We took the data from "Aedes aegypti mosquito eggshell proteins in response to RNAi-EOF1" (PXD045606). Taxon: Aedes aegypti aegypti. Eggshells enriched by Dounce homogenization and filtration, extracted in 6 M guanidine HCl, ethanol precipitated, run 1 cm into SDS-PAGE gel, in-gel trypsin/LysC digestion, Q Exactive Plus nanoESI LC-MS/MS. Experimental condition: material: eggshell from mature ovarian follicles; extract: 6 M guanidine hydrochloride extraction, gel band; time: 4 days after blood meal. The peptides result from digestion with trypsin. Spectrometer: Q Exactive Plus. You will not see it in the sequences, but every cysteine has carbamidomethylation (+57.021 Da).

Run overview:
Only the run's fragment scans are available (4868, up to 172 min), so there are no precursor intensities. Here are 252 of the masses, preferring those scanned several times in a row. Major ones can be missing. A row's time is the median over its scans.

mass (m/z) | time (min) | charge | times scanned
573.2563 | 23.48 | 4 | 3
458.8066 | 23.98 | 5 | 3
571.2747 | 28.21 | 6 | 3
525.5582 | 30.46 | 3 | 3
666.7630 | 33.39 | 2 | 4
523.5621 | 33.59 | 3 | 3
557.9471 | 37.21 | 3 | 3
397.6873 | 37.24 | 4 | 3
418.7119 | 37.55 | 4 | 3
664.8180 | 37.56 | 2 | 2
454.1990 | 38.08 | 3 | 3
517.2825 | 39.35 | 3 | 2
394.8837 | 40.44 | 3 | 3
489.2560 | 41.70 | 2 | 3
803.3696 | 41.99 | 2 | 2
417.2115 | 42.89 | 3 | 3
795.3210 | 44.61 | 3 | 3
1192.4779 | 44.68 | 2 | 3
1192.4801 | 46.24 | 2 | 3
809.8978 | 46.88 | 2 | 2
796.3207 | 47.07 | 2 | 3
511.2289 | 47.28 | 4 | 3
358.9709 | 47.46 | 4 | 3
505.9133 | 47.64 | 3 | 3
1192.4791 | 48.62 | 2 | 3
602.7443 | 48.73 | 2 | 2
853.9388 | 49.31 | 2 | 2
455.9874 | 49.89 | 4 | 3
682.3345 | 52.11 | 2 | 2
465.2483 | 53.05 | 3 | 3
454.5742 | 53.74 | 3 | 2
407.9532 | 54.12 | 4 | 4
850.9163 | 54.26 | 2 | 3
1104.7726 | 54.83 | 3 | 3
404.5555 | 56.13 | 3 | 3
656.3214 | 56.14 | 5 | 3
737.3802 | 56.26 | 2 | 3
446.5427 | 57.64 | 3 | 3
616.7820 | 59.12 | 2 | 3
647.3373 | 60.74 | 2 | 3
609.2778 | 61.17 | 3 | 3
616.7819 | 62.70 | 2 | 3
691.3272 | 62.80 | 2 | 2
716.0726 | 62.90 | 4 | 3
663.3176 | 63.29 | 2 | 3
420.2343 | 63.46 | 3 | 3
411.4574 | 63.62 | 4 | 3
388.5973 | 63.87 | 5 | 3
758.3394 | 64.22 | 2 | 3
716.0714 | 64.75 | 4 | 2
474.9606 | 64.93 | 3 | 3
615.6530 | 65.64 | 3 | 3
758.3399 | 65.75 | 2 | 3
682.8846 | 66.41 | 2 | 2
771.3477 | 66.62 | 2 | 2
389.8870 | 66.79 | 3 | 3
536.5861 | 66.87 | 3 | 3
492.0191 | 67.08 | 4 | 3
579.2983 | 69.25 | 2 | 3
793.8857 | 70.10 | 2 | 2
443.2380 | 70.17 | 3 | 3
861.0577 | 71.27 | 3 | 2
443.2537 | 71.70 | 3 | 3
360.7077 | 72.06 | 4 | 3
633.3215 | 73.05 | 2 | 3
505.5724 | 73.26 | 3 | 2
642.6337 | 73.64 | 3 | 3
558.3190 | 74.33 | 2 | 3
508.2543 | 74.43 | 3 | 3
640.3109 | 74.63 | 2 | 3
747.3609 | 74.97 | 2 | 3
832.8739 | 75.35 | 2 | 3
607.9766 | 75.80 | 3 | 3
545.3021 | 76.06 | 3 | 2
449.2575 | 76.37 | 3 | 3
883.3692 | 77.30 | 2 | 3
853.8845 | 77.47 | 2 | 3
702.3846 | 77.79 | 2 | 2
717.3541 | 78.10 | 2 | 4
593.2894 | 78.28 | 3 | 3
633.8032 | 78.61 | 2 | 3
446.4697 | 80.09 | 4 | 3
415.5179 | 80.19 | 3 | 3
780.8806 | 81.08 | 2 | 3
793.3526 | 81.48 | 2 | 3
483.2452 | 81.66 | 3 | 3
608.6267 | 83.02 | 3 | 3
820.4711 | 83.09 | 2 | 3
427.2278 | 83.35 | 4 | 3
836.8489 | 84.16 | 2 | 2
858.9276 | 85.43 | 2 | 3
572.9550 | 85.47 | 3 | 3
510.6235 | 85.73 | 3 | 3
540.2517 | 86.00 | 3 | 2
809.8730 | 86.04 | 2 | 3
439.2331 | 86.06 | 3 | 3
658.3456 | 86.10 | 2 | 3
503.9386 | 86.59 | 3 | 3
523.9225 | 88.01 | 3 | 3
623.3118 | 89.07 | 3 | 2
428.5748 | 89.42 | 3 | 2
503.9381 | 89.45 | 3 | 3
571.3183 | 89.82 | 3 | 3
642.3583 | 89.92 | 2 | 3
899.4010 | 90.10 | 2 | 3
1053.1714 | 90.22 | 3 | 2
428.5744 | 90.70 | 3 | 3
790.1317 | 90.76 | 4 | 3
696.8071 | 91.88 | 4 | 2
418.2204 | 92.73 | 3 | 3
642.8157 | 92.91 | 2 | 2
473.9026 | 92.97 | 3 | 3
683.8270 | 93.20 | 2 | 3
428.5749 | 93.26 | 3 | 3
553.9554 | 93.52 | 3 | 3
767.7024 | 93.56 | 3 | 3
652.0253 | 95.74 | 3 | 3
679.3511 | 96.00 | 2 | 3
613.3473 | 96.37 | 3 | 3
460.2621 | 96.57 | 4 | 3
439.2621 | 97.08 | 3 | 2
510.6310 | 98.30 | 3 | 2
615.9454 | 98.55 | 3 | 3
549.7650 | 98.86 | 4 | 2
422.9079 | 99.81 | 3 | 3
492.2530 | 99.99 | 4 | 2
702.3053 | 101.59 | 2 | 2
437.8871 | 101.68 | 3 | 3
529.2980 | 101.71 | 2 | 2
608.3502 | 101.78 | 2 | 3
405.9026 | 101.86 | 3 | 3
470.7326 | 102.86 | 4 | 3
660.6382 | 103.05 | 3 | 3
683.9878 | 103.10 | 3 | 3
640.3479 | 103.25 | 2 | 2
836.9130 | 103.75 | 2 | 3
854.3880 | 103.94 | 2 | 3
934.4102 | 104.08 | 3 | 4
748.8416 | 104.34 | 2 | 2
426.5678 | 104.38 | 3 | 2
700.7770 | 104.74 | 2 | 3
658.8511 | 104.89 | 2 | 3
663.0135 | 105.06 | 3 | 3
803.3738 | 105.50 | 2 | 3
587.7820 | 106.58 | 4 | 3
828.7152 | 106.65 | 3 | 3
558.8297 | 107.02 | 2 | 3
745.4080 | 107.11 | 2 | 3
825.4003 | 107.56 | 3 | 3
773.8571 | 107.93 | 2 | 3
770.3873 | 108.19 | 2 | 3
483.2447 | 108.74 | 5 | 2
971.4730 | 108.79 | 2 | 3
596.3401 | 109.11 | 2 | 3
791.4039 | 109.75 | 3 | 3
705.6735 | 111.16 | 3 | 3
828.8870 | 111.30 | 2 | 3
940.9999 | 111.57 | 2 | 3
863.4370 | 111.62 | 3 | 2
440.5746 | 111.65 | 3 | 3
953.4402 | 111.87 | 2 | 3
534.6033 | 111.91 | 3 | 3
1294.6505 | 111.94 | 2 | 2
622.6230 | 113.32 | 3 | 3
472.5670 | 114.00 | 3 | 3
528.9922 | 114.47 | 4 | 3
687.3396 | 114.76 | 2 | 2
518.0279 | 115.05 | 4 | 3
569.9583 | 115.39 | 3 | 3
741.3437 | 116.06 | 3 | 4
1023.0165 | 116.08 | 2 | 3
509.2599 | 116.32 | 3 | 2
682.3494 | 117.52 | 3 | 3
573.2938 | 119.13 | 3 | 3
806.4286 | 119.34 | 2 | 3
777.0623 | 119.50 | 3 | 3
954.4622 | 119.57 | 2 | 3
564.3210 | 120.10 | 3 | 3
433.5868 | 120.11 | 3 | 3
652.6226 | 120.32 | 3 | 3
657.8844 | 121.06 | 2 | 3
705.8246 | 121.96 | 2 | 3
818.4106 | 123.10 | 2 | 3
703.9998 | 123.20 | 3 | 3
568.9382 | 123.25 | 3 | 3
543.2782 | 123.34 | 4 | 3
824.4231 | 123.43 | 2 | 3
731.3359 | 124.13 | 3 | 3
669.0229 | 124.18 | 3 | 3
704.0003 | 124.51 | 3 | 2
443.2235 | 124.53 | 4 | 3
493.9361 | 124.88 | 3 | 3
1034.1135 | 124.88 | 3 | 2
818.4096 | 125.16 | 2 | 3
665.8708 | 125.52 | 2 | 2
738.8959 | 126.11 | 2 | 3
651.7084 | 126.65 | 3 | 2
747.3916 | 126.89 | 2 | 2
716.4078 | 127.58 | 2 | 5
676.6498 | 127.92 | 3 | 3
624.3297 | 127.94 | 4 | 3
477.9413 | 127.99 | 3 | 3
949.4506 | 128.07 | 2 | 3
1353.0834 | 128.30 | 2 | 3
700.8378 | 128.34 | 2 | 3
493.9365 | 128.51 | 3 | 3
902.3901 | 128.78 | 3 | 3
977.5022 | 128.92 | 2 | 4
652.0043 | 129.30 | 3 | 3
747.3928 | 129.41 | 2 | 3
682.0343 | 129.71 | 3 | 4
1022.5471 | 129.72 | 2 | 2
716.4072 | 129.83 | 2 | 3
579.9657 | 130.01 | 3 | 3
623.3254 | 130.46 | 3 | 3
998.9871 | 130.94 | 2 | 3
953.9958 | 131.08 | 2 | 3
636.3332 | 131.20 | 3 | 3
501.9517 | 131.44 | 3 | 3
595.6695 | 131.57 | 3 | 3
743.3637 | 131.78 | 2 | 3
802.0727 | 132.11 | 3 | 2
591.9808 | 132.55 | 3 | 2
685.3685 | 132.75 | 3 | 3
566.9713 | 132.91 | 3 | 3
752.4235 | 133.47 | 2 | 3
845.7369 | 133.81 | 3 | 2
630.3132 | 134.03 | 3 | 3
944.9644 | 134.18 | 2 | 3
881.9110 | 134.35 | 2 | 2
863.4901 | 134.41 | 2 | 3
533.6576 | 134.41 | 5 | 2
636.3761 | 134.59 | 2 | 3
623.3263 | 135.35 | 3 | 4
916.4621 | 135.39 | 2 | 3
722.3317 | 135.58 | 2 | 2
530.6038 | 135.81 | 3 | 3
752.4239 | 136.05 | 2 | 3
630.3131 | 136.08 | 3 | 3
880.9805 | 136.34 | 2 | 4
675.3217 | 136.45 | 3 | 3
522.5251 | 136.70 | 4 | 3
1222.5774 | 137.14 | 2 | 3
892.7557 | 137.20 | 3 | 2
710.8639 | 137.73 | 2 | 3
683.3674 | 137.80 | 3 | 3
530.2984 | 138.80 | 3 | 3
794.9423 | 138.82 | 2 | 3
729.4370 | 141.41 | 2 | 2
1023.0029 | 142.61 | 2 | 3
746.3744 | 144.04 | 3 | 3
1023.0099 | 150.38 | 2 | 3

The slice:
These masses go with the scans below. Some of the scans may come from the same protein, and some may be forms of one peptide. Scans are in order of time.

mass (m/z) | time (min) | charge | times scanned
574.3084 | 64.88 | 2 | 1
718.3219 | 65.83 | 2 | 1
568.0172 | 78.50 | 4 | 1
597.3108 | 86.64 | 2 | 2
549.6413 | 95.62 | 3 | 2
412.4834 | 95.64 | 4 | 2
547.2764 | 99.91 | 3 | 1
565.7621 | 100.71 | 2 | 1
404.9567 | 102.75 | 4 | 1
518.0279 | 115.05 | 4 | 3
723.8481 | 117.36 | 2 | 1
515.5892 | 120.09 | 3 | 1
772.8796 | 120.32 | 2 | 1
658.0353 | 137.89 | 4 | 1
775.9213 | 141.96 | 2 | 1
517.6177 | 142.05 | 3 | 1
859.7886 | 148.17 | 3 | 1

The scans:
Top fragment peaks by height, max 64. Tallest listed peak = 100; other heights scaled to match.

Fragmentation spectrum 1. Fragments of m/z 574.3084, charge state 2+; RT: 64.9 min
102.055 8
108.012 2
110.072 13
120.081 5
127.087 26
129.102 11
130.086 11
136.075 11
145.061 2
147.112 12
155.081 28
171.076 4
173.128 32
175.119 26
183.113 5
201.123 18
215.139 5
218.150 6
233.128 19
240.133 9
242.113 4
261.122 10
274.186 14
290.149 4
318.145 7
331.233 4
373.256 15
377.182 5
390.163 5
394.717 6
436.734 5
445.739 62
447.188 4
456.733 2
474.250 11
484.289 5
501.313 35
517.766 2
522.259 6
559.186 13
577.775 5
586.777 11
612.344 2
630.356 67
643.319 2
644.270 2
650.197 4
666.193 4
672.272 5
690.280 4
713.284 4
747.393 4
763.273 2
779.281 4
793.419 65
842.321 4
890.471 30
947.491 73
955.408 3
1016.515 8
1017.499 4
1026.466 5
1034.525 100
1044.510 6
Top candidate: ISGPYEQVVR (99%)
Source protein: limulus clotting factor C (AaeL_AAEL016971, J9HJ91)
Peak annotations: {"imm(E)": 102.06, "int(GP-CO)": 127.09, "imm(Y)": 136.08, "int(SG)": 145.06, "int(GP)": 155.08, "a2+": 173.13, "y1+": 175.12, "b2-H2O+": 183.11, "b2+": 201.12, "int(PY-CO)": 233.13, "b3-H2O+": 240.13, "int(SGP)": 242.11, "int(PY)": 261.12, "y2+": 274.19, "int(GPY)": 318.15, "y3+": 373.26, "int(PYE)": 390.16, "y7-H2O++": 436.73, "y7++": 445.74, "int(GPYE)": 447.19, "y8++": 474.25, "y4-NH3+": 484.29, "y4+": 501.31, "y9++": 517.77, "y5-H2O+": 612.34, "y5+": 630.36, "y6+": 793.42, "y7+": 890.47, "y8+": 947.49, "y9-H2O+": 1016.52, "y9-NH3+": 1017.50, "y9+": 1034.53}

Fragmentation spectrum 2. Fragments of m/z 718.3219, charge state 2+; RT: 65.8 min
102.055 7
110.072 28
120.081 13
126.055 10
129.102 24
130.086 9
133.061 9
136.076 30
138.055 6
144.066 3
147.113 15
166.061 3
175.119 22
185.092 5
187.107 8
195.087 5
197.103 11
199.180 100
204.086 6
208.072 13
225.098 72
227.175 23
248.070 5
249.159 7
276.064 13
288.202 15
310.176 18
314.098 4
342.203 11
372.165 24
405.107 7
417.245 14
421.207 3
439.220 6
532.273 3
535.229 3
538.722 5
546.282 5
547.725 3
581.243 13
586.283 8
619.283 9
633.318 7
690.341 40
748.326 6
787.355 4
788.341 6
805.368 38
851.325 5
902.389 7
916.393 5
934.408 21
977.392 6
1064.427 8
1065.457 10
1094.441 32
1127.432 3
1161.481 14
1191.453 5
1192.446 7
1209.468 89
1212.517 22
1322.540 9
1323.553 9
Top candidate: IIDCEDGTDELR (99%)
Source protein: limulus clotting factor C (AaeL_AAEL016971, J9HJ91)
Peak annotations: {"imm(E)": 102.06, "y1+": 175.12, "a2+": 199.18, "b2+": 227.18, "int(DC-CO)": 248.07, "int(DC)": 276.06, "y2+": 288.20, "b3+": 342.20, "int(DCE)": 405.11, "y3+": 417.25, "y4+": 532.27, "y9-H2O++": 538.72, "y9++": 547.73, "y5+": 633.32, "y6+": 690.34, "y7-H2O+": 787.36, "y7-NH3+": 788.34, "y7+": 805.37, "y8-H2O+": 916.39, "y8+": 934.41, "y9+": 1094.44, "y10-H2O+": 1191.45, "y10-NH3+": 1192.45, "y10+": 1209.47, "y11+": 1322.54, "y11+ 13C": 1323.55}

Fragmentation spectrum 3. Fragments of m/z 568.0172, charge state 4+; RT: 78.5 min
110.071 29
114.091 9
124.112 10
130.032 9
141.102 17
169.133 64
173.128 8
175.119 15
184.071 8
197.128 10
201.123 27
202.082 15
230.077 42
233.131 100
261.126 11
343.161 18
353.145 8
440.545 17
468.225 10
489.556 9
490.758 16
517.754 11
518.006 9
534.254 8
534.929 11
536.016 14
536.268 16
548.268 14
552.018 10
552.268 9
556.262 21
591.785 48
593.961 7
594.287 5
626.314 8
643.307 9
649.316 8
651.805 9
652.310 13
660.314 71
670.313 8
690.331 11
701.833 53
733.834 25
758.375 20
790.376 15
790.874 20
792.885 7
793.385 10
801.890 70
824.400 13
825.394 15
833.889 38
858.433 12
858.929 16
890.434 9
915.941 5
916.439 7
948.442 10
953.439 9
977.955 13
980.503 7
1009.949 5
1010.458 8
Top candidate: M(ox)INDISLM(ox)HSDRPFQYNR (99%)
Source protein: limulus clotting factor C (AaeL_AAEL016971, J9HJ91)
Peak annotations: {"imm(H)": 110.07, "int(IS-CO)": 173.13, "y1+": 175.12, "b2-CH4SO+": 197.13, "int(IS)": 201.12, "int(ND-CO)": 202.08, "int(ND)": 230.08, "a2+": 233.13, "b2+": 261.13, "int(IND)": 343.16, "y10+++": 440.55, "y11+++": 489.56, "y7++": 490.76, "y8++": 548.27, "p-CH4SO++++": 552.02, "p-CH4SO++++ 13C": 552.27, "y13+++": 556.26, "y9++": 591.79, "y14+++": 593.96, "b6-CH4SO+": 626.31, "y10-NH3++": 651.81, "y10-NH3++ 13C": 652.31, "y10++": 660.31, "y16+++": 670.31, "y11-CH4SO++": 701.83, "y11++": 733.83, "y12-CH4SO++": 758.38, "y12++": 790.38, "y12++ 13C": 790.87, "y13-CH4SO++": 801.89, "y6+": 824.40, "y13++": 833.89, "y14-CH4SO++": 858.43, "y14-CH4SO++ 13C": 858.93, "y14++": 890.43, "y7+": 980.50}

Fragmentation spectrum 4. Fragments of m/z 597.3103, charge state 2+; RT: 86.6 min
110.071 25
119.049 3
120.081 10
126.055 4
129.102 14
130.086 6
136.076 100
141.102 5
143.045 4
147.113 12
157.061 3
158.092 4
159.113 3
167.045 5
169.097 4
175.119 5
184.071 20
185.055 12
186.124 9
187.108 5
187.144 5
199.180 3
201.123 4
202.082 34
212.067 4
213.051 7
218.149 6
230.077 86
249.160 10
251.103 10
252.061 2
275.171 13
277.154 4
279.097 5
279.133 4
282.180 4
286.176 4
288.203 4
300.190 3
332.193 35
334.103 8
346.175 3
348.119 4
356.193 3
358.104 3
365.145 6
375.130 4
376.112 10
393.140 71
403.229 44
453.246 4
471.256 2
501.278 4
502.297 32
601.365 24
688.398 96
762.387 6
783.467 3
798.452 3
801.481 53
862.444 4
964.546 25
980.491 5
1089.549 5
Top candidate: NDYLSVVAGGAK (99%)
Source protein: limulus clotting factor C (AaeL_AAEL016971, J9HJ91)
Peak annotations: {"y1-H2O+": 129.10, "y1-NH3+": 130.09, "imm(Y)": 136.08, "y1+": 147.11, "int(SV-CO)": 159.11, "int(SV-H2O)": 169.10, "int(SV)": 187.11, "y2-NH3+": 201.12, "a2+": 202.08, "b2-H2O+": 212.07, "b2-NH3+": 213.05, "y2+": 218.15, "b2+": 230.08, "int(YL-CO)": 249.16, "int(DY-CO)": 251.10, "y3+": 275.17, "int(YL)": 277.15, "int(DY)": 279.10, "int(LSV-H2O)": 282.18, "int(SVV)": 286.18, "int(LSV)": 300.19, "y4+": 332.19, "a3+": 365.15, "b3-H2O+": 375.13, "b3-NH3+": 376.11, "b3+": 393.14, "y5+": 403.23, "y6+": 502.30, "y7+": 601.37, "y8+": 688.40, "y9-H2O+": 783.47, "y9+": 801.48, "y10+": 964.55}

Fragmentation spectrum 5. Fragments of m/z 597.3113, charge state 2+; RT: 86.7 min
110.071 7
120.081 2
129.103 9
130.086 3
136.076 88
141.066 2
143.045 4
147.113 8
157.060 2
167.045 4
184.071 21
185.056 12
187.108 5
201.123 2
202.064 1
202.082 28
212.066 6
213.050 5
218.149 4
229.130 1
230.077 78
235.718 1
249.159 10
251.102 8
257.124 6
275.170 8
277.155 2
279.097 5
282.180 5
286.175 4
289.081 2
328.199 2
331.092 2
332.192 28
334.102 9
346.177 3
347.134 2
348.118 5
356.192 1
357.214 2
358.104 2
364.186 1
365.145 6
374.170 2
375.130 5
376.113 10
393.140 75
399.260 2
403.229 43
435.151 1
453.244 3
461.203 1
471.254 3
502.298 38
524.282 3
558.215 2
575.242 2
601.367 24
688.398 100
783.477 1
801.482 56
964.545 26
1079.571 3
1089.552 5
Same precursor as scan 4 and at about the same time. Recurring here: scan 4's y3+, y4+, y5+, y6+, y7+, y8+, y9+ and y10+.
Top candidate: NDYLSVVAGGAK (99%)
Source protein: limulus clotting factor C (AaeL_AAEL016971, J9HJ91)
Peak annotations: {"y1-H2O+": 129.10, "y1-NH3+": 130.09, "imm(Y)": 136.08, "y1+": 147.11, "int(SV)": 187.11, "y2-NH3+": 201.12, "a2+": 202.08, "b2-H2O+": 212.07, "b2-NH3+": 213.05, "y2+": 218.15, "b2+": 230.08, "int(YL-CO)": 249.16, "int(DY-CO)": 251.10, "int(AGGA)": 257.12, "y3+": 275.17, "int(YL)": 277.16, "int(DY)": 279.10, "int(SVV)": 286.18, "y4+": 332.19, "int(YLS-H2O)": 346.18, "int(SVVA)": 357.21, "int(YLS)": 364.19, "a3+": 365.15, "b3-H2O+": 375.13, "b3-NH3+": 376.11, "b3+": 393.14, "int(LSVV)": 399.26, "y5+": 403.23, "y6+": 502.30, "b5-H2O+": 575.24, "y7+": 601.37, "y8+": 688.40, "y9-H2O+": 783.48, "y9+": 801.48, "y10+": 964.55, "y11+": 1079.57}

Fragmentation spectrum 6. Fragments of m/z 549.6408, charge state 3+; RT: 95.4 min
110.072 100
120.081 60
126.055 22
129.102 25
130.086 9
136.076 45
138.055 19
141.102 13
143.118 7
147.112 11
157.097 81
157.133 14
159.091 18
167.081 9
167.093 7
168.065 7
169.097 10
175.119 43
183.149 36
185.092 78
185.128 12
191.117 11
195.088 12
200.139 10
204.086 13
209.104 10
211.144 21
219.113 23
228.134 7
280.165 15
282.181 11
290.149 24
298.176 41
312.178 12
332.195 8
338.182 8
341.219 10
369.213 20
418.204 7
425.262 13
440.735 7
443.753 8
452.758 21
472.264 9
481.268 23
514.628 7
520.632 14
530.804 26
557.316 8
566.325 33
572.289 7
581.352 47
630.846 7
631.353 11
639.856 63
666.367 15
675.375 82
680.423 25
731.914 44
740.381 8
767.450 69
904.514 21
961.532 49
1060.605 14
Top candidate: SPLAFAVGHSVGVLHR (99%)
Source protein: limulus clotting factor C (AaeL_AAEL016971, J9HJ91)
Peak annotations: {"imm(H)": 110.07, "imm(F)": 120.08, "a2+": 157.10, "int(LA-CO)": 157.13, "b2-H2O+": 167.08, "int(GH-CO)": 167.09, "y1+": 175.12, "int(PL-CO)": 183.15, "b2+": 185.09, "int(LA)": 185.13, "int(AF-CO)": 191.12, "int(GH)": 195.09, "int(PL)": 211.14, "int(AF)": 219.11, "int(AVG)": 228.13, "b3-H2O+": 280.17, "int(PLA)": 282.18, "int(AFA)": 290.15, "b3+": 298.18, "y2+": 312.18, "int(LAF)": 332.20, "a4+": 341.22, "b4+": 369.21, "y3+": 425.26, "b9++": 440.74, "y8-H2O++": 443.75, "y8++": 452.76, "y9-H2O++": 472.26, "y9++": 481.27, "y15+++": 520.63, "y10++": 530.80, "y11-H2O++": 557.32, "y11++": 566.33, "y5+": 581.35, "y12-H2O++": 630.85, "y12++": 639.86, "y13-H2O++": 666.37, "y13++": 675.38, "y6+": 680.42, "y14++": 731.91, "y7+": 767.45, "y8+": 904.51, "y9+": 961.53, "y10+": 1060.61}

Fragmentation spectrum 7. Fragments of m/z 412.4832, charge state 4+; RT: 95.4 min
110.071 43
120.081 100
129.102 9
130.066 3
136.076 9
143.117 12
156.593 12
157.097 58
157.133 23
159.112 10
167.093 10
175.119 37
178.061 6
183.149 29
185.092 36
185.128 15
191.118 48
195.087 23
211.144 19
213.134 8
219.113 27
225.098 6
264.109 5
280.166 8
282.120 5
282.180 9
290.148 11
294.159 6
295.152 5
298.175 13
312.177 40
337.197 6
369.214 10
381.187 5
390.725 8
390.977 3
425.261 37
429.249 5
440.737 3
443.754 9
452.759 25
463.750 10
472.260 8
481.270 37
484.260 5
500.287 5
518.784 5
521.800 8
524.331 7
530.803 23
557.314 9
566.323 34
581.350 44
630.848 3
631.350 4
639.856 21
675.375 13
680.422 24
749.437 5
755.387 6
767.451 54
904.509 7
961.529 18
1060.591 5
Same neutral mass as scan 6, in a different charge state and at about the same time. Shared peaks include scan 6's y8++, y9+, y9++, y10+, y10++, y11++, y12++ and y13++.
Top candidate: SPLAFAVGHSVGVLHR (99%)
Source protein: limulus clotting factor C (AaeL_AAEL016971, J9HJ91)
Peak annotations: {"imm(H)": 110.07, "imm(F)": 120.08, "y2++": 156.59, "a2+": 157.10, "int(LA-CO)": 157.13, "int(GH-CO)": 167.09, "y1+": 175.12, "int(PL-CO)": 183.15, "b2+": 185.09, "int(LA)": 185.13, "int(AF-CO)": 191.12, "int(GH)": 195.09, "int(PL)": 211.14, "y3++": 213.13, "int(AF)": 219.11, "int(HS)": 225.10, "int(GHS-H2O)": 264.11, "b3-H2O+": 280.17, "int(GHS)": 282.12, "int(PLA)": 282.18, "int(AFA)": 290.15, "y2-NH3+": 295.15, "b3+": 298.18, "y2+": 312.18, "b4+": 369.21, "int(VGHS)": 381.19, "y15++++": 390.73, "y15++++ 13C": 390.98, "y3+": 425.26, "int(PLAF)": 429.25, "b9++": 440.74, "y8-H2O++": 443.75, "y8++": 452.76, "y9-H2O++": 472.26, "y9++": 481.27, "int(PLAFA)": 500.29, "y10-H2O++": 521.80, "y4+": 524.33, "y10++": 530.80, "y11-H2O++": 557.31, "y11++": 566.32, "y5+": 581.35, "y12-H2O++": 630.85, "y12-H2O++ 13C": 631.35, "y12++": 639.86, "y13++": 675.38, "y6+": 680.42, "y7-H2O+": 749.44, "y7+": 767.45, "y8+": 904.51, "y9+": 961.53, "y10+": 1060.59}

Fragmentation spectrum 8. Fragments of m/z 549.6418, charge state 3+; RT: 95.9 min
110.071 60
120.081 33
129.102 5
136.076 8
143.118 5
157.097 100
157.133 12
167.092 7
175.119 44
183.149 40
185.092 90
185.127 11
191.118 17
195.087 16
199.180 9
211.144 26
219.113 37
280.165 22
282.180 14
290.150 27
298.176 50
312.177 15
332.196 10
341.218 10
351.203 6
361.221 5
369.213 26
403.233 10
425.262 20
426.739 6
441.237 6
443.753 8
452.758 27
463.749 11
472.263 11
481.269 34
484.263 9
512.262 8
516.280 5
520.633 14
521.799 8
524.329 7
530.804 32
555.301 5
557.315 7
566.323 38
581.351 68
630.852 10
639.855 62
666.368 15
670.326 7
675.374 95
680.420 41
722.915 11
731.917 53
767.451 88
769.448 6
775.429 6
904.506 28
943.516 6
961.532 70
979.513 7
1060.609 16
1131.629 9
Same neutral mass as scan 7, in a different charge state and at about the same time. The peaks in common include that scan's y8++, y9+, y9++, y10+, y10++, y11++, y12++ and y13++.
Top candidate: SPLAFAVGHSVGVLHR (99%)
Source protein: limulus clotting factor C (AaeL_AAEL016971, J9HJ91)
Peak annotations: {"imm(H)": 110.07, "imm(F)": 120.08, "a2+": 157.10, "int(LA-CO)": 157.13, "int(GH-CO)": 167.09, "y1+": 175.12, "int(PL-CO)": 183.15, "b2+": 185.09, "int(LA)": 185.13, "int(AF-CO)": 191.12, "int(GH)": 195.09, "int(PL)": 211.14, "int(AF)": 219.11, "b3-H2O+": 280.17, "int(PLA)": 282.18, "int(AFA)": 290.15, "b3+": 298.18, "y2+": 312.18, "y6-NH3++": 332.20, "a4+": 341.22, "b4-H2O+": 351.20, "b4+": 369.21, "int(LAFA)": 403.23, "y3+": 425.26, "y8-H2O++": 443.75, "y8++": 452.76, "y9-H2O++": 472.26, "y9++": 481.27, "b5+": 516.28, "y15+++": 520.63, "y10-H2O++": 521.80, "y4+": 524.33, "y10++": 530.80, "y11-H2O++": 557.32, "y11++": 566.32, "y5+": 581.35, "y12-H2O++": 630.85, "y12++": 639.86, "y13-H2O++": 666.37, "y13++": 675.37, "y6+": 680.42, "y14-H2O++": 722.92, "y14++": 731.92, "y7+": 767.45, "y8+": 904.51, "y9-H2O+": 943.52, "y9+": 961.53, "y10+": 1060.61, "y11+": 1131.63}

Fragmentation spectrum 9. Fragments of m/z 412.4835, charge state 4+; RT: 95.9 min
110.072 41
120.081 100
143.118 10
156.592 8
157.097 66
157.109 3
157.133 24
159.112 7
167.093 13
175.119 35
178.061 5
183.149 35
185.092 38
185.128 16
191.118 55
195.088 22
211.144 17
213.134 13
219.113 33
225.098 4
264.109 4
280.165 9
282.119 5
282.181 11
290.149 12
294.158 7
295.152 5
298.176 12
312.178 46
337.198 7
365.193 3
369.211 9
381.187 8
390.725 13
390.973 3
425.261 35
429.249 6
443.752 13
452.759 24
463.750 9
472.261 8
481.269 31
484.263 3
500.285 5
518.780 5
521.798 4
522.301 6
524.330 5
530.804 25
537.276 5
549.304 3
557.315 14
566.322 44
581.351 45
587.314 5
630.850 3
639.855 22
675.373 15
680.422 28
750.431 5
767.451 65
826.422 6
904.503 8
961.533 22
The same precursor as scan 7. Recurring here: that scan's y8++, y9+, y9++, y10++, y11++, y12++, y13++ and y15++++.
Top candidate: SPLAFAVGHSVGVLHR (99%)
Source protein: limulus clotting factor C (AaeL_AAEL016971, J9HJ91)
Peak annotations: {"imm(H)": 110.07, "imm(F)": 120.08, "y2++": 156.59, "a2+": 157.10, "y1-H2O+": 157.11, "int(LA-CO)": 157.13, "int(GH-CO)": 167.09, "y1+": 175.12, "int(PL-CO)": 183.15, "b2+": 185.09, "int(LA)": 185.13, "int(AF-CO)": 191.12, "int(GH)": 195.09, "int(PL)": 211.14, "y3++": 213.13, "int(AF)": 219.11, "int(HS)": 225.10, "int(GHS-H2O)": 264.11, "b3-H2O+": 280.17, "int(GHS)": 282.12, "int(PLA)": 282.18, "int(AFA)": 290.15, "int(VGH)": 294.16, "y2-NH3+": 295.15, "b3+": 298.18, "y2+": 312.18, "int(AVGH)": 365.19, "b4+": 369.21, "int(VGHS)": 381.19, "y15++++": 390.73, "y15++++ 13C": 390.97, "y3+": 425.26, "int(PLAF)": 429.25, "y8-H2O++": 443.75, "y8++": 452.76, "y9-H2O++": 472.26, "y9++": 481.27, "int(PLAFA)": 500.29, "y10-H2O++": 521.80, "y10-H2O++ 13C": 522.30, "y4+": 524.33, "y10++": 530.80, "y11-H2O++": 557.32, "y11++": 566.32, "y5+": 581.35, "b6+": 587.31, "y12-H2O++": 630.85, "y12++": 639.86, "y13++": 675.37, "y6+": 680.42, "y7-NH3+": 750.43, "y7+": 767.45, "y8+": 904.50, "y9+": 961.53}

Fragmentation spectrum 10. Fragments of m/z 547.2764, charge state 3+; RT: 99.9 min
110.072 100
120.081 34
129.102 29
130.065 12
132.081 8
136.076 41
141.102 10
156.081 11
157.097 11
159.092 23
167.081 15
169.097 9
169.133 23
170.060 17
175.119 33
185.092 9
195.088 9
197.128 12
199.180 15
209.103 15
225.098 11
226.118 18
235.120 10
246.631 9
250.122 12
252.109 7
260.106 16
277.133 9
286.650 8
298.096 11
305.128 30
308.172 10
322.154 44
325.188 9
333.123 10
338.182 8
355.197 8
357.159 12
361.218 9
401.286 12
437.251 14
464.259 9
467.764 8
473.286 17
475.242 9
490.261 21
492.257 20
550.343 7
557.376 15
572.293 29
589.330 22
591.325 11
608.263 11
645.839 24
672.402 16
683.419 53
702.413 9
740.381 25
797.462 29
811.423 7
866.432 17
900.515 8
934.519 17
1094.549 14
Top candidate: WYPVCHNPLNLAR (99%)
Source protein: limulus clotting factor C (AaeL_AAEL016971, J9HJ91)
Peak annotations: {"imm(H)": 110.07, "imm(Y)": 136.08, "imm(W)": 159.09, "y1+": 175.12, "a2+": 322.15, "int(NPL)": 325.19, "int(PVC)": 357.16, "y8++": 467.76, "y4+": 473.29, "int(PVCHN)": 608.26, "y11++": 645.84, "y6+": 683.42, "y7+": 797.46, "y8+": 934.52, "y9+": 1094.55}

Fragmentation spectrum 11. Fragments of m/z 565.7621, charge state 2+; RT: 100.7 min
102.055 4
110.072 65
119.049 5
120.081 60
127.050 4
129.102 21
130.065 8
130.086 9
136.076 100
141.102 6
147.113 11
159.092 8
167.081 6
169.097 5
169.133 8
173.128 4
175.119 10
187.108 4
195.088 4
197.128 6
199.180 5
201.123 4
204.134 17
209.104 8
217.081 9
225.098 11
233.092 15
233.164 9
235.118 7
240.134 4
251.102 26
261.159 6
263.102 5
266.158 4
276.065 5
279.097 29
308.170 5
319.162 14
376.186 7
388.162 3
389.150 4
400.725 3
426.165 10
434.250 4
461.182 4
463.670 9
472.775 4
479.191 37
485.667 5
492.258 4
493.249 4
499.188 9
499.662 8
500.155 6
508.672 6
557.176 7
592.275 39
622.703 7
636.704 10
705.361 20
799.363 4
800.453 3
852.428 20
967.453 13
Top candidate: YDFLICDGK (99%)
Source protein: limulus clotting factor C (AaeL_AAEL016971, J9HJ91)
Peak annotations: {"imm(F)": 120.08, "y1-H2O+": 129.10, "y1-NH3+": 130.09, "imm(Y)": 136.08, "y1+": 147.11, "y2-NH3+": 187.11, "y2+": 204.13, "int(FL-CO)": 233.16, "a2+": 251.10, "int(FL)": 261.16, "int(DF)": 263.10, "int(CD)": 276.07, "b2+": 279.10, "y3+": 319.16, "int(DFL)": 376.19, "int(ICD)": 389.15, "b3+": 426.17, "y4-H2O+": 461.18, "y4+": 479.19, "y5+": 592.28, "y6+": 705.36, "y7+": 852.43, "y8+": 967.45}

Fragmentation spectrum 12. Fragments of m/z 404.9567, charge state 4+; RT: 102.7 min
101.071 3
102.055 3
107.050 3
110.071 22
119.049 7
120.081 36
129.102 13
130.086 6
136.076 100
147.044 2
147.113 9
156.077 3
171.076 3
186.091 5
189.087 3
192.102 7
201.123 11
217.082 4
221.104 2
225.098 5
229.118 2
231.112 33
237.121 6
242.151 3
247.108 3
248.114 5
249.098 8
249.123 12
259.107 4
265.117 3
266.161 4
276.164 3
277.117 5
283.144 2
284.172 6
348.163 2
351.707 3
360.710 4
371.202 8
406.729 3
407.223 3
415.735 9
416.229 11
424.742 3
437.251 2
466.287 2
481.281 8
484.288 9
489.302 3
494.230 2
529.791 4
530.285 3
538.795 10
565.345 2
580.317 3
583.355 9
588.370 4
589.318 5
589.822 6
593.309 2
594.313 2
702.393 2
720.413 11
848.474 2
Top candidate: EFYTDIQHVLSHK (99%)
Source protein: limulus clotting factor C (AaeL_AAEL016971, J9HJ91)
Peak annotations: {"imm(Q)": 101.07, "a1+": 102.06, "imm(H)": 110.07, "imm(F)": 120.08, "y1-H2O+": 129.10, "y1-NH3+": 130.09, "imm(Y)": 136.08, "y1+": 147.11, "int(TD-CO)": 189.09, "int(LS)": 201.12, "int(TD)": 217.08, "int(SH)": 225.10, "int(DI)": 229.12, "int(YT-CO)": 237.12, "int(IQ)": 242.15, "int(YT-H2O)": 247.11, "a2+": 249.12, "b2-H2O+": 259.11, "int(YT)": 265.12, "y2-H2O+": 266.16, "b2+": 277.12, "y2+": 284.17, "y6-H2O++": 351.71, "y6++": 360.71, "y3+": 371.20, "y7-H2O++": 415.74, "y7-NH3++": 416.23, "y7++": 424.74, "int(HVLS)": 437.25, "y8++": 481.28, "y4+": 484.29, "y9-H2O++": 529.79, "y9-NH3++": 530.29, "y9++": 538.80, "y5-H2O+": 565.35, "y10-H2O++": 580.32, "y5+": 583.36, "y10++": 589.32, "y10++ 13C": 589.82, "y6+": 720.41, "y7+": 848.47}

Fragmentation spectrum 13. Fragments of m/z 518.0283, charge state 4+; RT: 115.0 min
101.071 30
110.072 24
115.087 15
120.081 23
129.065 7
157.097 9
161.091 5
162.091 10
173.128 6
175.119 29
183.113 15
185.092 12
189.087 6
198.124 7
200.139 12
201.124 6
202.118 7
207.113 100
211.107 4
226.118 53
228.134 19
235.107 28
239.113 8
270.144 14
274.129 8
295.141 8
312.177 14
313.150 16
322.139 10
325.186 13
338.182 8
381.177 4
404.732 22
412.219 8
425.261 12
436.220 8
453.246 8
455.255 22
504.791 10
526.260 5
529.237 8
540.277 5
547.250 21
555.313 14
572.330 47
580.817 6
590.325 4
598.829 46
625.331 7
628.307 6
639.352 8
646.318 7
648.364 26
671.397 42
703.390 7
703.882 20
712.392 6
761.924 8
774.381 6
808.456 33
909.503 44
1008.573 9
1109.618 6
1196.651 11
Top candidate: SFSPQVQVSTVTHVFIHR (99%)
Source protein: limulus clotting factor C (AaeL_AAEL016971, J9HJ91)
Peak annotations: {"imm(Q)": 101.07, "imm(H)": 110.07, "imm(F)": 120.08, "int(SP-CO)": 157.10, "int(ST-CO)": 161.09, "int(TV-CO)": 173.13, "y1+": 175.12, "int(TV-H2O)": 183.11, "int(SP)": 185.09, "int(ST)": 189.09, "int(PQ-CO)": 198.12, "int(QV-CO)": 200.14, "int(TV)": 201.12, "a2+": 207.11, "int(PQ)": 226.12, "int(QV)": 228.13, "b2+": 235.11, "int(TH)": 239.11, "int(SPQ-H2O)": 295.14, "y2+": 312.18, "int(SPQ)": 313.15, "b3+": 322.14, "int(PQV)": 325.19, "int(VTH)": 338.18, "y6++": 404.73, "int(SPQV)": 412.22, "y3+": 425.26, "int(PQVQ)": 453.25, "y7++": 455.26, "y8++": 504.79, "b5-H2O+": 529.24, "b5+": 547.25, "y9++": 555.31, "y4+": 572.33, "y10++": 598.83, "b6-H2O+": 628.31, "b6+": 646.32, "y11++": 648.36, "y5+": 671.40, "y12-H2O++": 703.39, "y12-NH3++": 703.88, "y12++": 712.39, "y13++": 761.92, "b7+": 774.38, "y6+": 808.46, "y7+": 909.50, "y8+": 1008.57, "y9+": 1109.62, "y10+": 1196.65}

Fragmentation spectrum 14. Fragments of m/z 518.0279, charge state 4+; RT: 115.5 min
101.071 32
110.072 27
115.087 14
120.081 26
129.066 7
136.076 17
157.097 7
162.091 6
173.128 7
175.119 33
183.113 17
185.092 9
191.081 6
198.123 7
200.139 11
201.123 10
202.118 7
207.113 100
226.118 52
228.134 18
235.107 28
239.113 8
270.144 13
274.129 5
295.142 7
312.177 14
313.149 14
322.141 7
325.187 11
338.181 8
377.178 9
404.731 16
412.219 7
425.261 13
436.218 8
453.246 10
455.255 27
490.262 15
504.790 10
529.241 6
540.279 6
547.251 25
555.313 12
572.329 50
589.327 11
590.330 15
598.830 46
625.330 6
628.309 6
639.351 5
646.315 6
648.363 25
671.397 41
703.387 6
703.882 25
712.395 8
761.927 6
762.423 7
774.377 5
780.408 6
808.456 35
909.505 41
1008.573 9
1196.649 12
Same precursor as scan 13. Recurring here: scan 13's y8+, y8++, y9++, y10+, y10++, y11++, y12++ and y13++.
Top candidate: SFSPQVQVSTVTHVFIHR (99%)
Source protein: limulus clotting factor C (AaeL_AAEL016971, J9HJ91)
Peak annotations: {"imm(Q)": 101.07, "imm(H)": 110.07, "imm(F)": 120.08, "int(SP-CO)": 157.10, "int(TV-CO)": 173.13, "y1+": 175.12, "int(TV-H2O)": 183.11, "int(SP)": 185.09, "int(PQ-CO)": 198.12, "int(QV-CO)": 200.14, "int(TV)": 201.12, "a2+": 207.11, "int(PQ)": 226.12, "int(QV)": 228.13, "b2+": 235.11, "int(TH)": 239.11, "int(SPQ-H2O)": 295.14, "y2+": 312.18, "int(SPQ)": 313.15, "b3+": 322.14, "int(PQV)": 325.19, "int(VTH)": 338.18, "y6++": 404.73, "int(SPQV)": 412.22, "y3+": 425.26, "int(PQVQ)": 453.25, "y7++": 455.26, "y8++": 504.79, "b5-H2O+": 529.24, "b5+": 547.25, "y9++": 555.31, "y4+": 572.33, "y10++": 598.83, "b6-H2O+": 628.31, "b6+": 646.32, "y11++": 648.36, "y5+": 671.40, "y12-H2O++": 703.39, "y12-NH3++": 703.88, "y12++": 712.40, "y13++": 761.93, "y13++ 13C": 762.42, "b7+": 774.38, "y6+": 808.46, "y7+": 909.51, "y8+": 1008.57, "y10+": 1196.65}

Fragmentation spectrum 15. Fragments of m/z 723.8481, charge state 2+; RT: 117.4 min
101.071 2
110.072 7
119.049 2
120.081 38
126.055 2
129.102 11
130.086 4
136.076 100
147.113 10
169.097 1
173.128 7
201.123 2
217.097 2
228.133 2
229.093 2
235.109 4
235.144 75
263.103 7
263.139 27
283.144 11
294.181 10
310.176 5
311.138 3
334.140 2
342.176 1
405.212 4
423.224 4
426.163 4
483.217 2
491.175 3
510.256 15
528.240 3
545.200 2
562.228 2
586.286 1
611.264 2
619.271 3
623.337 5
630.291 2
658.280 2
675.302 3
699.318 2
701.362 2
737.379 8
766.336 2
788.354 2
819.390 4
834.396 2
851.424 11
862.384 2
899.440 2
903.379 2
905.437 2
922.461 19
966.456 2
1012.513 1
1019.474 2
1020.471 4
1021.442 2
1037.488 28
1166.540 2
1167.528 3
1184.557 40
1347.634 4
Top candidate: VYFDANNLSEFK (99%)
Source protein: limulus clotting factor C (AaeL_AAEL016971, J9HJ91)
Peak annotations: {"imm(F)": 120.08, "y1-H2O+": 129.10, "y1-NH3+": 130.09, "imm(Y)": 136.08, "y1+": 147.11, "int(LS-CO)": 173.13, "int(LS)": 201.12, "int(NL)": 228.13, "int(NN)": 229.09, "int(FD-CO)": 235.11, "a2+": 235.14, "int(FD)": 263.10, "b2+": 263.14, "int(YF-CO)": 283.14, "y2+": 294.18, "int(YF)": 311.14, "int(FDA)": 334.14, "int(NNL)": 342.18, "y3-H2O+": 405.21, "y3+": 423.22, "int(YFD)": 426.16, "y4+": 510.26, "y5+": 623.34, "y6+": 737.38, "y7-NH3+": 834.40, "y7+": 851.42, "y8-NH3+": 905.44, "y8+": 922.46, "y9-H2O+": 1019.47, "y9-NH3+": 1020.47, "y9+": 1037.49, "y10-H2O+": 1166.54, "y10-NH3+": 1167.53, "y10+": 1184.56}

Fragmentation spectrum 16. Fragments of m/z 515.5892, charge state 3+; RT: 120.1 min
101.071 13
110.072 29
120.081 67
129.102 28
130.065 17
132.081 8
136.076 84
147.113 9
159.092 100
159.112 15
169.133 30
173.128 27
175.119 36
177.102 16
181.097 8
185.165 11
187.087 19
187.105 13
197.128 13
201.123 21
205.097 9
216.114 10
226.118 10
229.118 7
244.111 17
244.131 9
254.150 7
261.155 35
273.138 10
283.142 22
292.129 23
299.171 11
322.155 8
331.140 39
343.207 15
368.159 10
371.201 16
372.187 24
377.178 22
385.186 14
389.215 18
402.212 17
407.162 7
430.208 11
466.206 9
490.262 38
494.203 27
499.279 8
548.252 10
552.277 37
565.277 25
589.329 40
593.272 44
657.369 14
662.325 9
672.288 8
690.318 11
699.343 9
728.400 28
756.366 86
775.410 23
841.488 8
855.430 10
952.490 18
Top candidate: VSGWYPVGFYQNK (99%)
Source protein: limulus clotting factor C (AaeL_AAEL016971, J9HJ91)
Peak annotations: {"imm(Q)": 101.07, "imm(F)": 120.08, "y1-H2O+": 129.10, "imm(Y)": 136.08, "y1+": 147.11, "imm(W)": 159.09, "a2+": 159.11, "int(PV-CO)": 169.13, "int(GF-CO)": 177.10, "b2+": 187.11, "int(PV)": 197.13, "int(GF)": 205.10, "b3-H2O+": 226.12, "b3+": 244.13, "int(PVG)": 254.15, "y2+": 261.16, "int(YQ)": 292.13, "int(SGW)": 331.14, "int(GFY)": 368.16, "y3-H2O+": 371.20, "y3-NH3+": 372.19, "y3+": 389.22, "a4+": 402.21, "b4+": 430.21, "int(SGWY)": 494.20, "y4+": 552.28, "a5+": 565.28, "b5+": 593.27, "a6+": 662.33, "b6+": 690.32, "y5+": 699.34, "y6+": 756.37, "y7+": 855.43, "y8+": 952.49}

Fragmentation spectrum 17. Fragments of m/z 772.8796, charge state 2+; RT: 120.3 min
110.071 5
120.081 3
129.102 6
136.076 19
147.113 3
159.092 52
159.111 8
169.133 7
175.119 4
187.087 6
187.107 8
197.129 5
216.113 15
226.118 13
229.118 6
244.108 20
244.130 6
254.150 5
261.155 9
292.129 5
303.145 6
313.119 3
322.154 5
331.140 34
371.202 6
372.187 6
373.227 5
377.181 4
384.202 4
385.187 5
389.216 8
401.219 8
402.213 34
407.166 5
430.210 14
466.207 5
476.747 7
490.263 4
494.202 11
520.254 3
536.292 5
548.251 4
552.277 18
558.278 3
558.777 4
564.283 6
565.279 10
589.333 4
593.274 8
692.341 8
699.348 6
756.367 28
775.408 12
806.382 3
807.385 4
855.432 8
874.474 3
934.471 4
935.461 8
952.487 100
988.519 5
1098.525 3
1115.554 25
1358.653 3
The same neutral mass as scan 16, in a different charge state and at about the same time. Shared peaks include that scan's y1+, y2+, y3+, y4+, y5+, y6+, y7+ and y8+.
Top candidate: VSGWYPVGFYQNK (99%)
Source protein: limulus clotting factor C (AaeL_AAEL016971, J9HJ91)
Peak annotations: {"imm(F)": 120.08, "y1-H2O+": 129.10, "imm(Y)": 136.08, "y1+": 147.11, "imm(W)": 159.09, "a2+": 159.11, "int(PV-CO)": 169.13, "b2+": 187.11, "int(PV)": 197.13, "int(GW-CO)": 216.11, "b3-H2O+": 226.12, "int(GW)": 244.11, "b3+": 244.13, "int(PVG)": 254.15, "y2+": 261.16, "int(YQ)": 292.13, "int(SGW)": 331.14, "y3-H2O+": 371.20, "y3-NH3+": 372.19, "y3+": 389.22, "int(PVGF)": 401.22, "a4+": 402.21, "b4+": 430.21, "y8++": 476.75, "int(SGWY)": 494.20, "y4+": 552.28, "y9++": 558.28, "y9++ 13C": 558.78, "int(PVGFY)": 564.28, "a5+": 565.28, "b5+": 593.27, "int(PVGFYQ)": 692.34, "y5+": 699.35, "y6+": 756.37, "y7+": 855.43, "y8-NH3+": 935.46, "y8+": 952.49, "y9-NH3+": 1098.53, "y9+": 1115.55, "y11+": 1358.65}
Probably co-isolated: IDAEENVWVISDR (2+), giving y1+ 175.12, b2+ 229.12, y4+ 490.26, y5+ 589.33, y6+ 775.41, y7+ 874.47, y8+ 988.52

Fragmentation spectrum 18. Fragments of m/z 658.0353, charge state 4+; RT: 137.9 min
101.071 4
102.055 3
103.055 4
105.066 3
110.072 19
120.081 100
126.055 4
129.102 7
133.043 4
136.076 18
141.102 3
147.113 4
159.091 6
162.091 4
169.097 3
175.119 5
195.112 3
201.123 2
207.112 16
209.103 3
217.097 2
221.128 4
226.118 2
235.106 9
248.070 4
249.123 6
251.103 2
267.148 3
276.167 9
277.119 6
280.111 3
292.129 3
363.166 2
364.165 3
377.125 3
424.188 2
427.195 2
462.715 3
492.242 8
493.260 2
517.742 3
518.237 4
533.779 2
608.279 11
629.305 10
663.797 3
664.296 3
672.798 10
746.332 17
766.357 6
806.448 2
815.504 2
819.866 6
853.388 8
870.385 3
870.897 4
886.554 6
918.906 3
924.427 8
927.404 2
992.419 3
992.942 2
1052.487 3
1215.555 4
Top candidate: FSFSCFNTFFEYQASHHSETR (99%)
Source protein: limulus clotting factor C (AaeL_AAEL016971, J9HJ91)
Peak annotations: {"imm(Q)": 101.07, "imm(E)": 102.06, "imm(H)": 110.07, "imm(F)": 120.08, "imm(C(cam))": 133.04, "imm(Y)": 136.08, "y1+": 175.12, "a2+": 207.11, "b2-H2O+": 217.10, "int(TF-CO)": 221.13, "b2+": 235.11, "int(SC)": 248.07, "int(TF)": 249.12, "y2+": 276.17, "int(FE)": 277.12, "int(YQ)": 292.13, "int(FNT)": 363.17, "b3-H2O+": 364.17, "int(FFE)": 424.19, "y7++": 427.20, "y8++": 462.72, "y4+": 492.24, "y9-H2O++": 517.74, "y9-NH3++": 518.24, "y10++": 608.28, "y5+": 629.31, "y11-H2O++": 663.80, "y11-NH3++": 664.30, "y11++": 672.80, "y12++": 746.33, "y6+": 766.36, "y13++": 819.87, "y7+": 853.39, "y14++": 870.39, "y15-NH3++": 918.91, "y8+": 924.43, "y15++": 927.40, "y9+": 1052.49, "y10+": 1215.56}

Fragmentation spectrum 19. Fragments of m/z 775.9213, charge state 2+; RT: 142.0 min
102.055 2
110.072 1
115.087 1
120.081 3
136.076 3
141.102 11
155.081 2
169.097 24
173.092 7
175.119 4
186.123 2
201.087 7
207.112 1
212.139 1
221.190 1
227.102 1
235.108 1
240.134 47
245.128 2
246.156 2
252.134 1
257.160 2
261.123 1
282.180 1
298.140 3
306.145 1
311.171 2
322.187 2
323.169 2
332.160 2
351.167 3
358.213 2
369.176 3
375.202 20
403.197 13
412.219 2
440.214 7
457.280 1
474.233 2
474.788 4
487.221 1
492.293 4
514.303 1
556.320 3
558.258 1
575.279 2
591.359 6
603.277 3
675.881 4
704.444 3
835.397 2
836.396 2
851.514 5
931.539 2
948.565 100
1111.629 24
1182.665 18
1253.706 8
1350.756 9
Top candidate: AEPAAYPFIVGIFR (99%)
Source protein: limulus clotting factor C (AaeL_AAEL016971, J9HJ91)
Peak annotations: {"imm(E)": 102.06, "imm(F)": 120.08, "imm(Y)": 136.08, "int(PA-CO)": 141.10, "int(PA)": 169.10, "a2+": 173.09, "y1+": 175.12, "b2+": 201.09, "int(AY-CO)": 207.11, "int(EP)": 227.10, "int(AY)": 235.11, "int(PAA)": 240.13, "int(PF)": 245.13, "int(YP)": 261.12, "b3+": 298.14, "int(AAY)": 306.15, "y2+": 322.19, "int(AYP)": 332.16, "b4-H2O+": 351.17, "int(PFI)": 358.21, "b4+": 369.18, "int(PAAY)": 403.20, "a5+": 412.22, "b5+": 440.21, "int(PFIV)": 457.28, "y8++": 474.79, "y4+": 492.29, "int(PFIVG)": 514.30, "y9++": 556.32, "a6+": 575.28, "y5+": 591.36, "b6+": 603.28, "y12++": 675.88, "y6+": 704.44, "y7+": 851.51, "y8-NH3+": 931.54, "y8+": 948.57, "y9+": 1111.63, "y10+": 1182.67, "y11+": 1253.71, "y12+": 1350.76}

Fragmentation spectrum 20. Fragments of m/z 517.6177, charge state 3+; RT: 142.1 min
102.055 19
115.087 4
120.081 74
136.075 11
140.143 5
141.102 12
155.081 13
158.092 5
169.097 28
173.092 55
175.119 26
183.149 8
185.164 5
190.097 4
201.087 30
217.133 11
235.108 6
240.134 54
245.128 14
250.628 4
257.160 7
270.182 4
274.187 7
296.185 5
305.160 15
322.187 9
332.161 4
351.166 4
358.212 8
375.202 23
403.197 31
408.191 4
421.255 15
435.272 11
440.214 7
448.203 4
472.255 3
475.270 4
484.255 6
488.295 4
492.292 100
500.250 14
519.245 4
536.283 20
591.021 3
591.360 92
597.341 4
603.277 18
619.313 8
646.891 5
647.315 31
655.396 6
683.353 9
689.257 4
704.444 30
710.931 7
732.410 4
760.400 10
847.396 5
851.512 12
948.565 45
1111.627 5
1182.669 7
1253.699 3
Same neutral mass as scan 19, at another charge and at about the same time. Recurring here: scan 19's y4+, y5+, y6+, y7+, y8+, y9+, y10+ and y11+.
Top candidate: AEPAAYPFIVGIFR (99%)
Source protein: limulus clotting factor C (AaeL_AAEL016971, J9HJ91)
Peak annotations: {"imm(E)": 102.06, "imm(F)": 120.08, "imm(Y)": 136.08, "int(PA-CO)": 141.10, "y1-NH3+": 158.09, "int(PA)": 169.10, "a2+": 173.09, "y1+": 175.12, "b2+": 201.09, "int(PF-CO)": 217.13, "int(AY)": 235.11, "int(PAA)": 240.13, "int(PF)": 245.13, "int(IVG)": 270.18, "y5++": 296.19, "y2-NH3+": 305.16, "y2+": 322.19, "int(AYP)": 332.16, "b4-H2O+": 351.17, "int(PFI)": 358.21, "int(PAAY)": 403.20, "int(YPF)": 408.19, "y3+": 435.27, "b5+": 440.21, "y4-NH3+": 475.27, "y4+": 492.29, "int(PAAYP)": 500.25, "y5+": 591.36, "b6+": 603.28, "int(PAAYPF)": 647.32, "y6+": 704.44, "b8+": 847.40, "y7+": 851.51, "y8+": 948.57, "y9+": 1111.63, "y10+": 1182.67, "y11+": 1253.70}

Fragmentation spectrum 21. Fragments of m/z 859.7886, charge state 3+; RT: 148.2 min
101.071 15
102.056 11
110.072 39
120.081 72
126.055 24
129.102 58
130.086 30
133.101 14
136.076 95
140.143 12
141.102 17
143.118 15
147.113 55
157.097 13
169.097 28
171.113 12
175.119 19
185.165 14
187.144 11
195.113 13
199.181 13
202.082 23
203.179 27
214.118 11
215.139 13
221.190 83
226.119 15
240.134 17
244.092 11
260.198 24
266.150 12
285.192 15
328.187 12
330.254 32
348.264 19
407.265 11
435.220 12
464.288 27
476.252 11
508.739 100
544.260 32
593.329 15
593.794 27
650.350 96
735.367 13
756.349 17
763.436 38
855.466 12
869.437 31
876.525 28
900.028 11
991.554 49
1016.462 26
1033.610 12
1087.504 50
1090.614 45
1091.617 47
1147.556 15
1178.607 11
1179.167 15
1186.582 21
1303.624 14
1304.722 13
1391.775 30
Top candidate: VGGVQEDALM(ox)AVSTLVDLLGEGFIK (99%)
Source protein: Uncharacterized protein (5577561, Q0IE88)
Peak annotations: {"imm(Q)": 101.07, "imm(E)": 102.06, "imm(F)": 120.08, "a2+": 129.10, "y1-NH3+": 130.09, "int(AV-CO)": 143.12, "y1+": 147.11, "b2+": 157.10, "int(AV)": 171.11, "int(TL-CO)": 187.14, "b3+": 214.12, "int(TL)": 215.14, "int(GEG)": 244.09, "y2+": 260.20, "int(LVD)": 328.19, "y3+": 407.27, "y4+": 464.29, "y5+": 593.33, "y6+": 650.35, "b8+": 756.35, "y7+": 763.44, "b9+": 869.44, "y8+": 876.53, "y9+": 991.55, "b10+": 1016.46, "b11+": 1087.50, "y10+": 1090.61, "y10+ 13C": 1091.62, "b12+": 1186.58, "y13+": 1391.78}

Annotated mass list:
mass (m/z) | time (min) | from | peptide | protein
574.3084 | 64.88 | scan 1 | ISGPYEQVVR | limulus clotting factor C (J9HJ91)
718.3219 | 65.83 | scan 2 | IIDCEDGTDELR | limulus clotting factor C (J9HJ91)
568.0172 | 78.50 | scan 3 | M(ox)INDISLM(ox)HSDRPFQYNR | limulus clotting factor C (J9HJ91)
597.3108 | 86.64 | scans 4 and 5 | NDYLSVVAGGAK | limulus clotting factor C (J9HJ91)
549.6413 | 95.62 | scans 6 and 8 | SPLAFAVGHSVGVLHR | limulus clotting factor C (J9HJ91)
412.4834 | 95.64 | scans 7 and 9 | SPLAFAVGHSVGVLHR | limulus clotting factor C (J9HJ91)
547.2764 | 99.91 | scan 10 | WYPVCHNPLNLAR | limulus clotting factor C (J9HJ91)
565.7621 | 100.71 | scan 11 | YDFLICDGK | limulus clotting factor C (J9HJ91)
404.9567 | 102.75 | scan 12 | EFYTDIQHVLSHK | limulus clotting factor C (J9HJ91)
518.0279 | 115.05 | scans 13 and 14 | SFSPQVQVSTVTHVFIHR | limulus clotting factor C (J9HJ91)
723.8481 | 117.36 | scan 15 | VYFDANNLSEFK | limulus clotting factor C (J9HJ91)
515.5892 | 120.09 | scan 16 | VSGWYPVGFYQNK | limulus clotting factor C (J9HJ91)
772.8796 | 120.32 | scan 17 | VSGWYPVGFYQNK | limulus clotting factor C (J9HJ91)
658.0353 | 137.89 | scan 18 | FSFSCFNTFFEYQASHHSETR | limulus clotting factor C (J9HJ91)
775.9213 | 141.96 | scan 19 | AEPAAYPFIVGIFR | limulus clotting factor C (J9HJ91)
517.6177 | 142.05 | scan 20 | AEPAAYPFIVGIFR | limulus clotting factor C (J9HJ91)
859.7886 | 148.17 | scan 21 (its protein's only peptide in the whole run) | VGGVQEDALM(ox)AVSTLVDLLGEGFIK | Uncharacterized protein (Q0IE88) (rests on one peptide)

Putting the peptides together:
- Scans 1, 2, 3, 4, 5, 6, 7, 8, 9, 10, 11, 12, 13, 14, 15, 16, 17, 18, 19 and 20: 13 peptides of limulus clotting factor C (AaeL_AAEL016971, J9HJ91). These scans cover residues 136-156, 188-203, 209-221, 314-327, 369-386, 393-410, 1055-1066, 1077-1085, 1144-1155, 1340-1351, 1356-1365, 1471-1483 and 1500-1512 of its 1804 residues.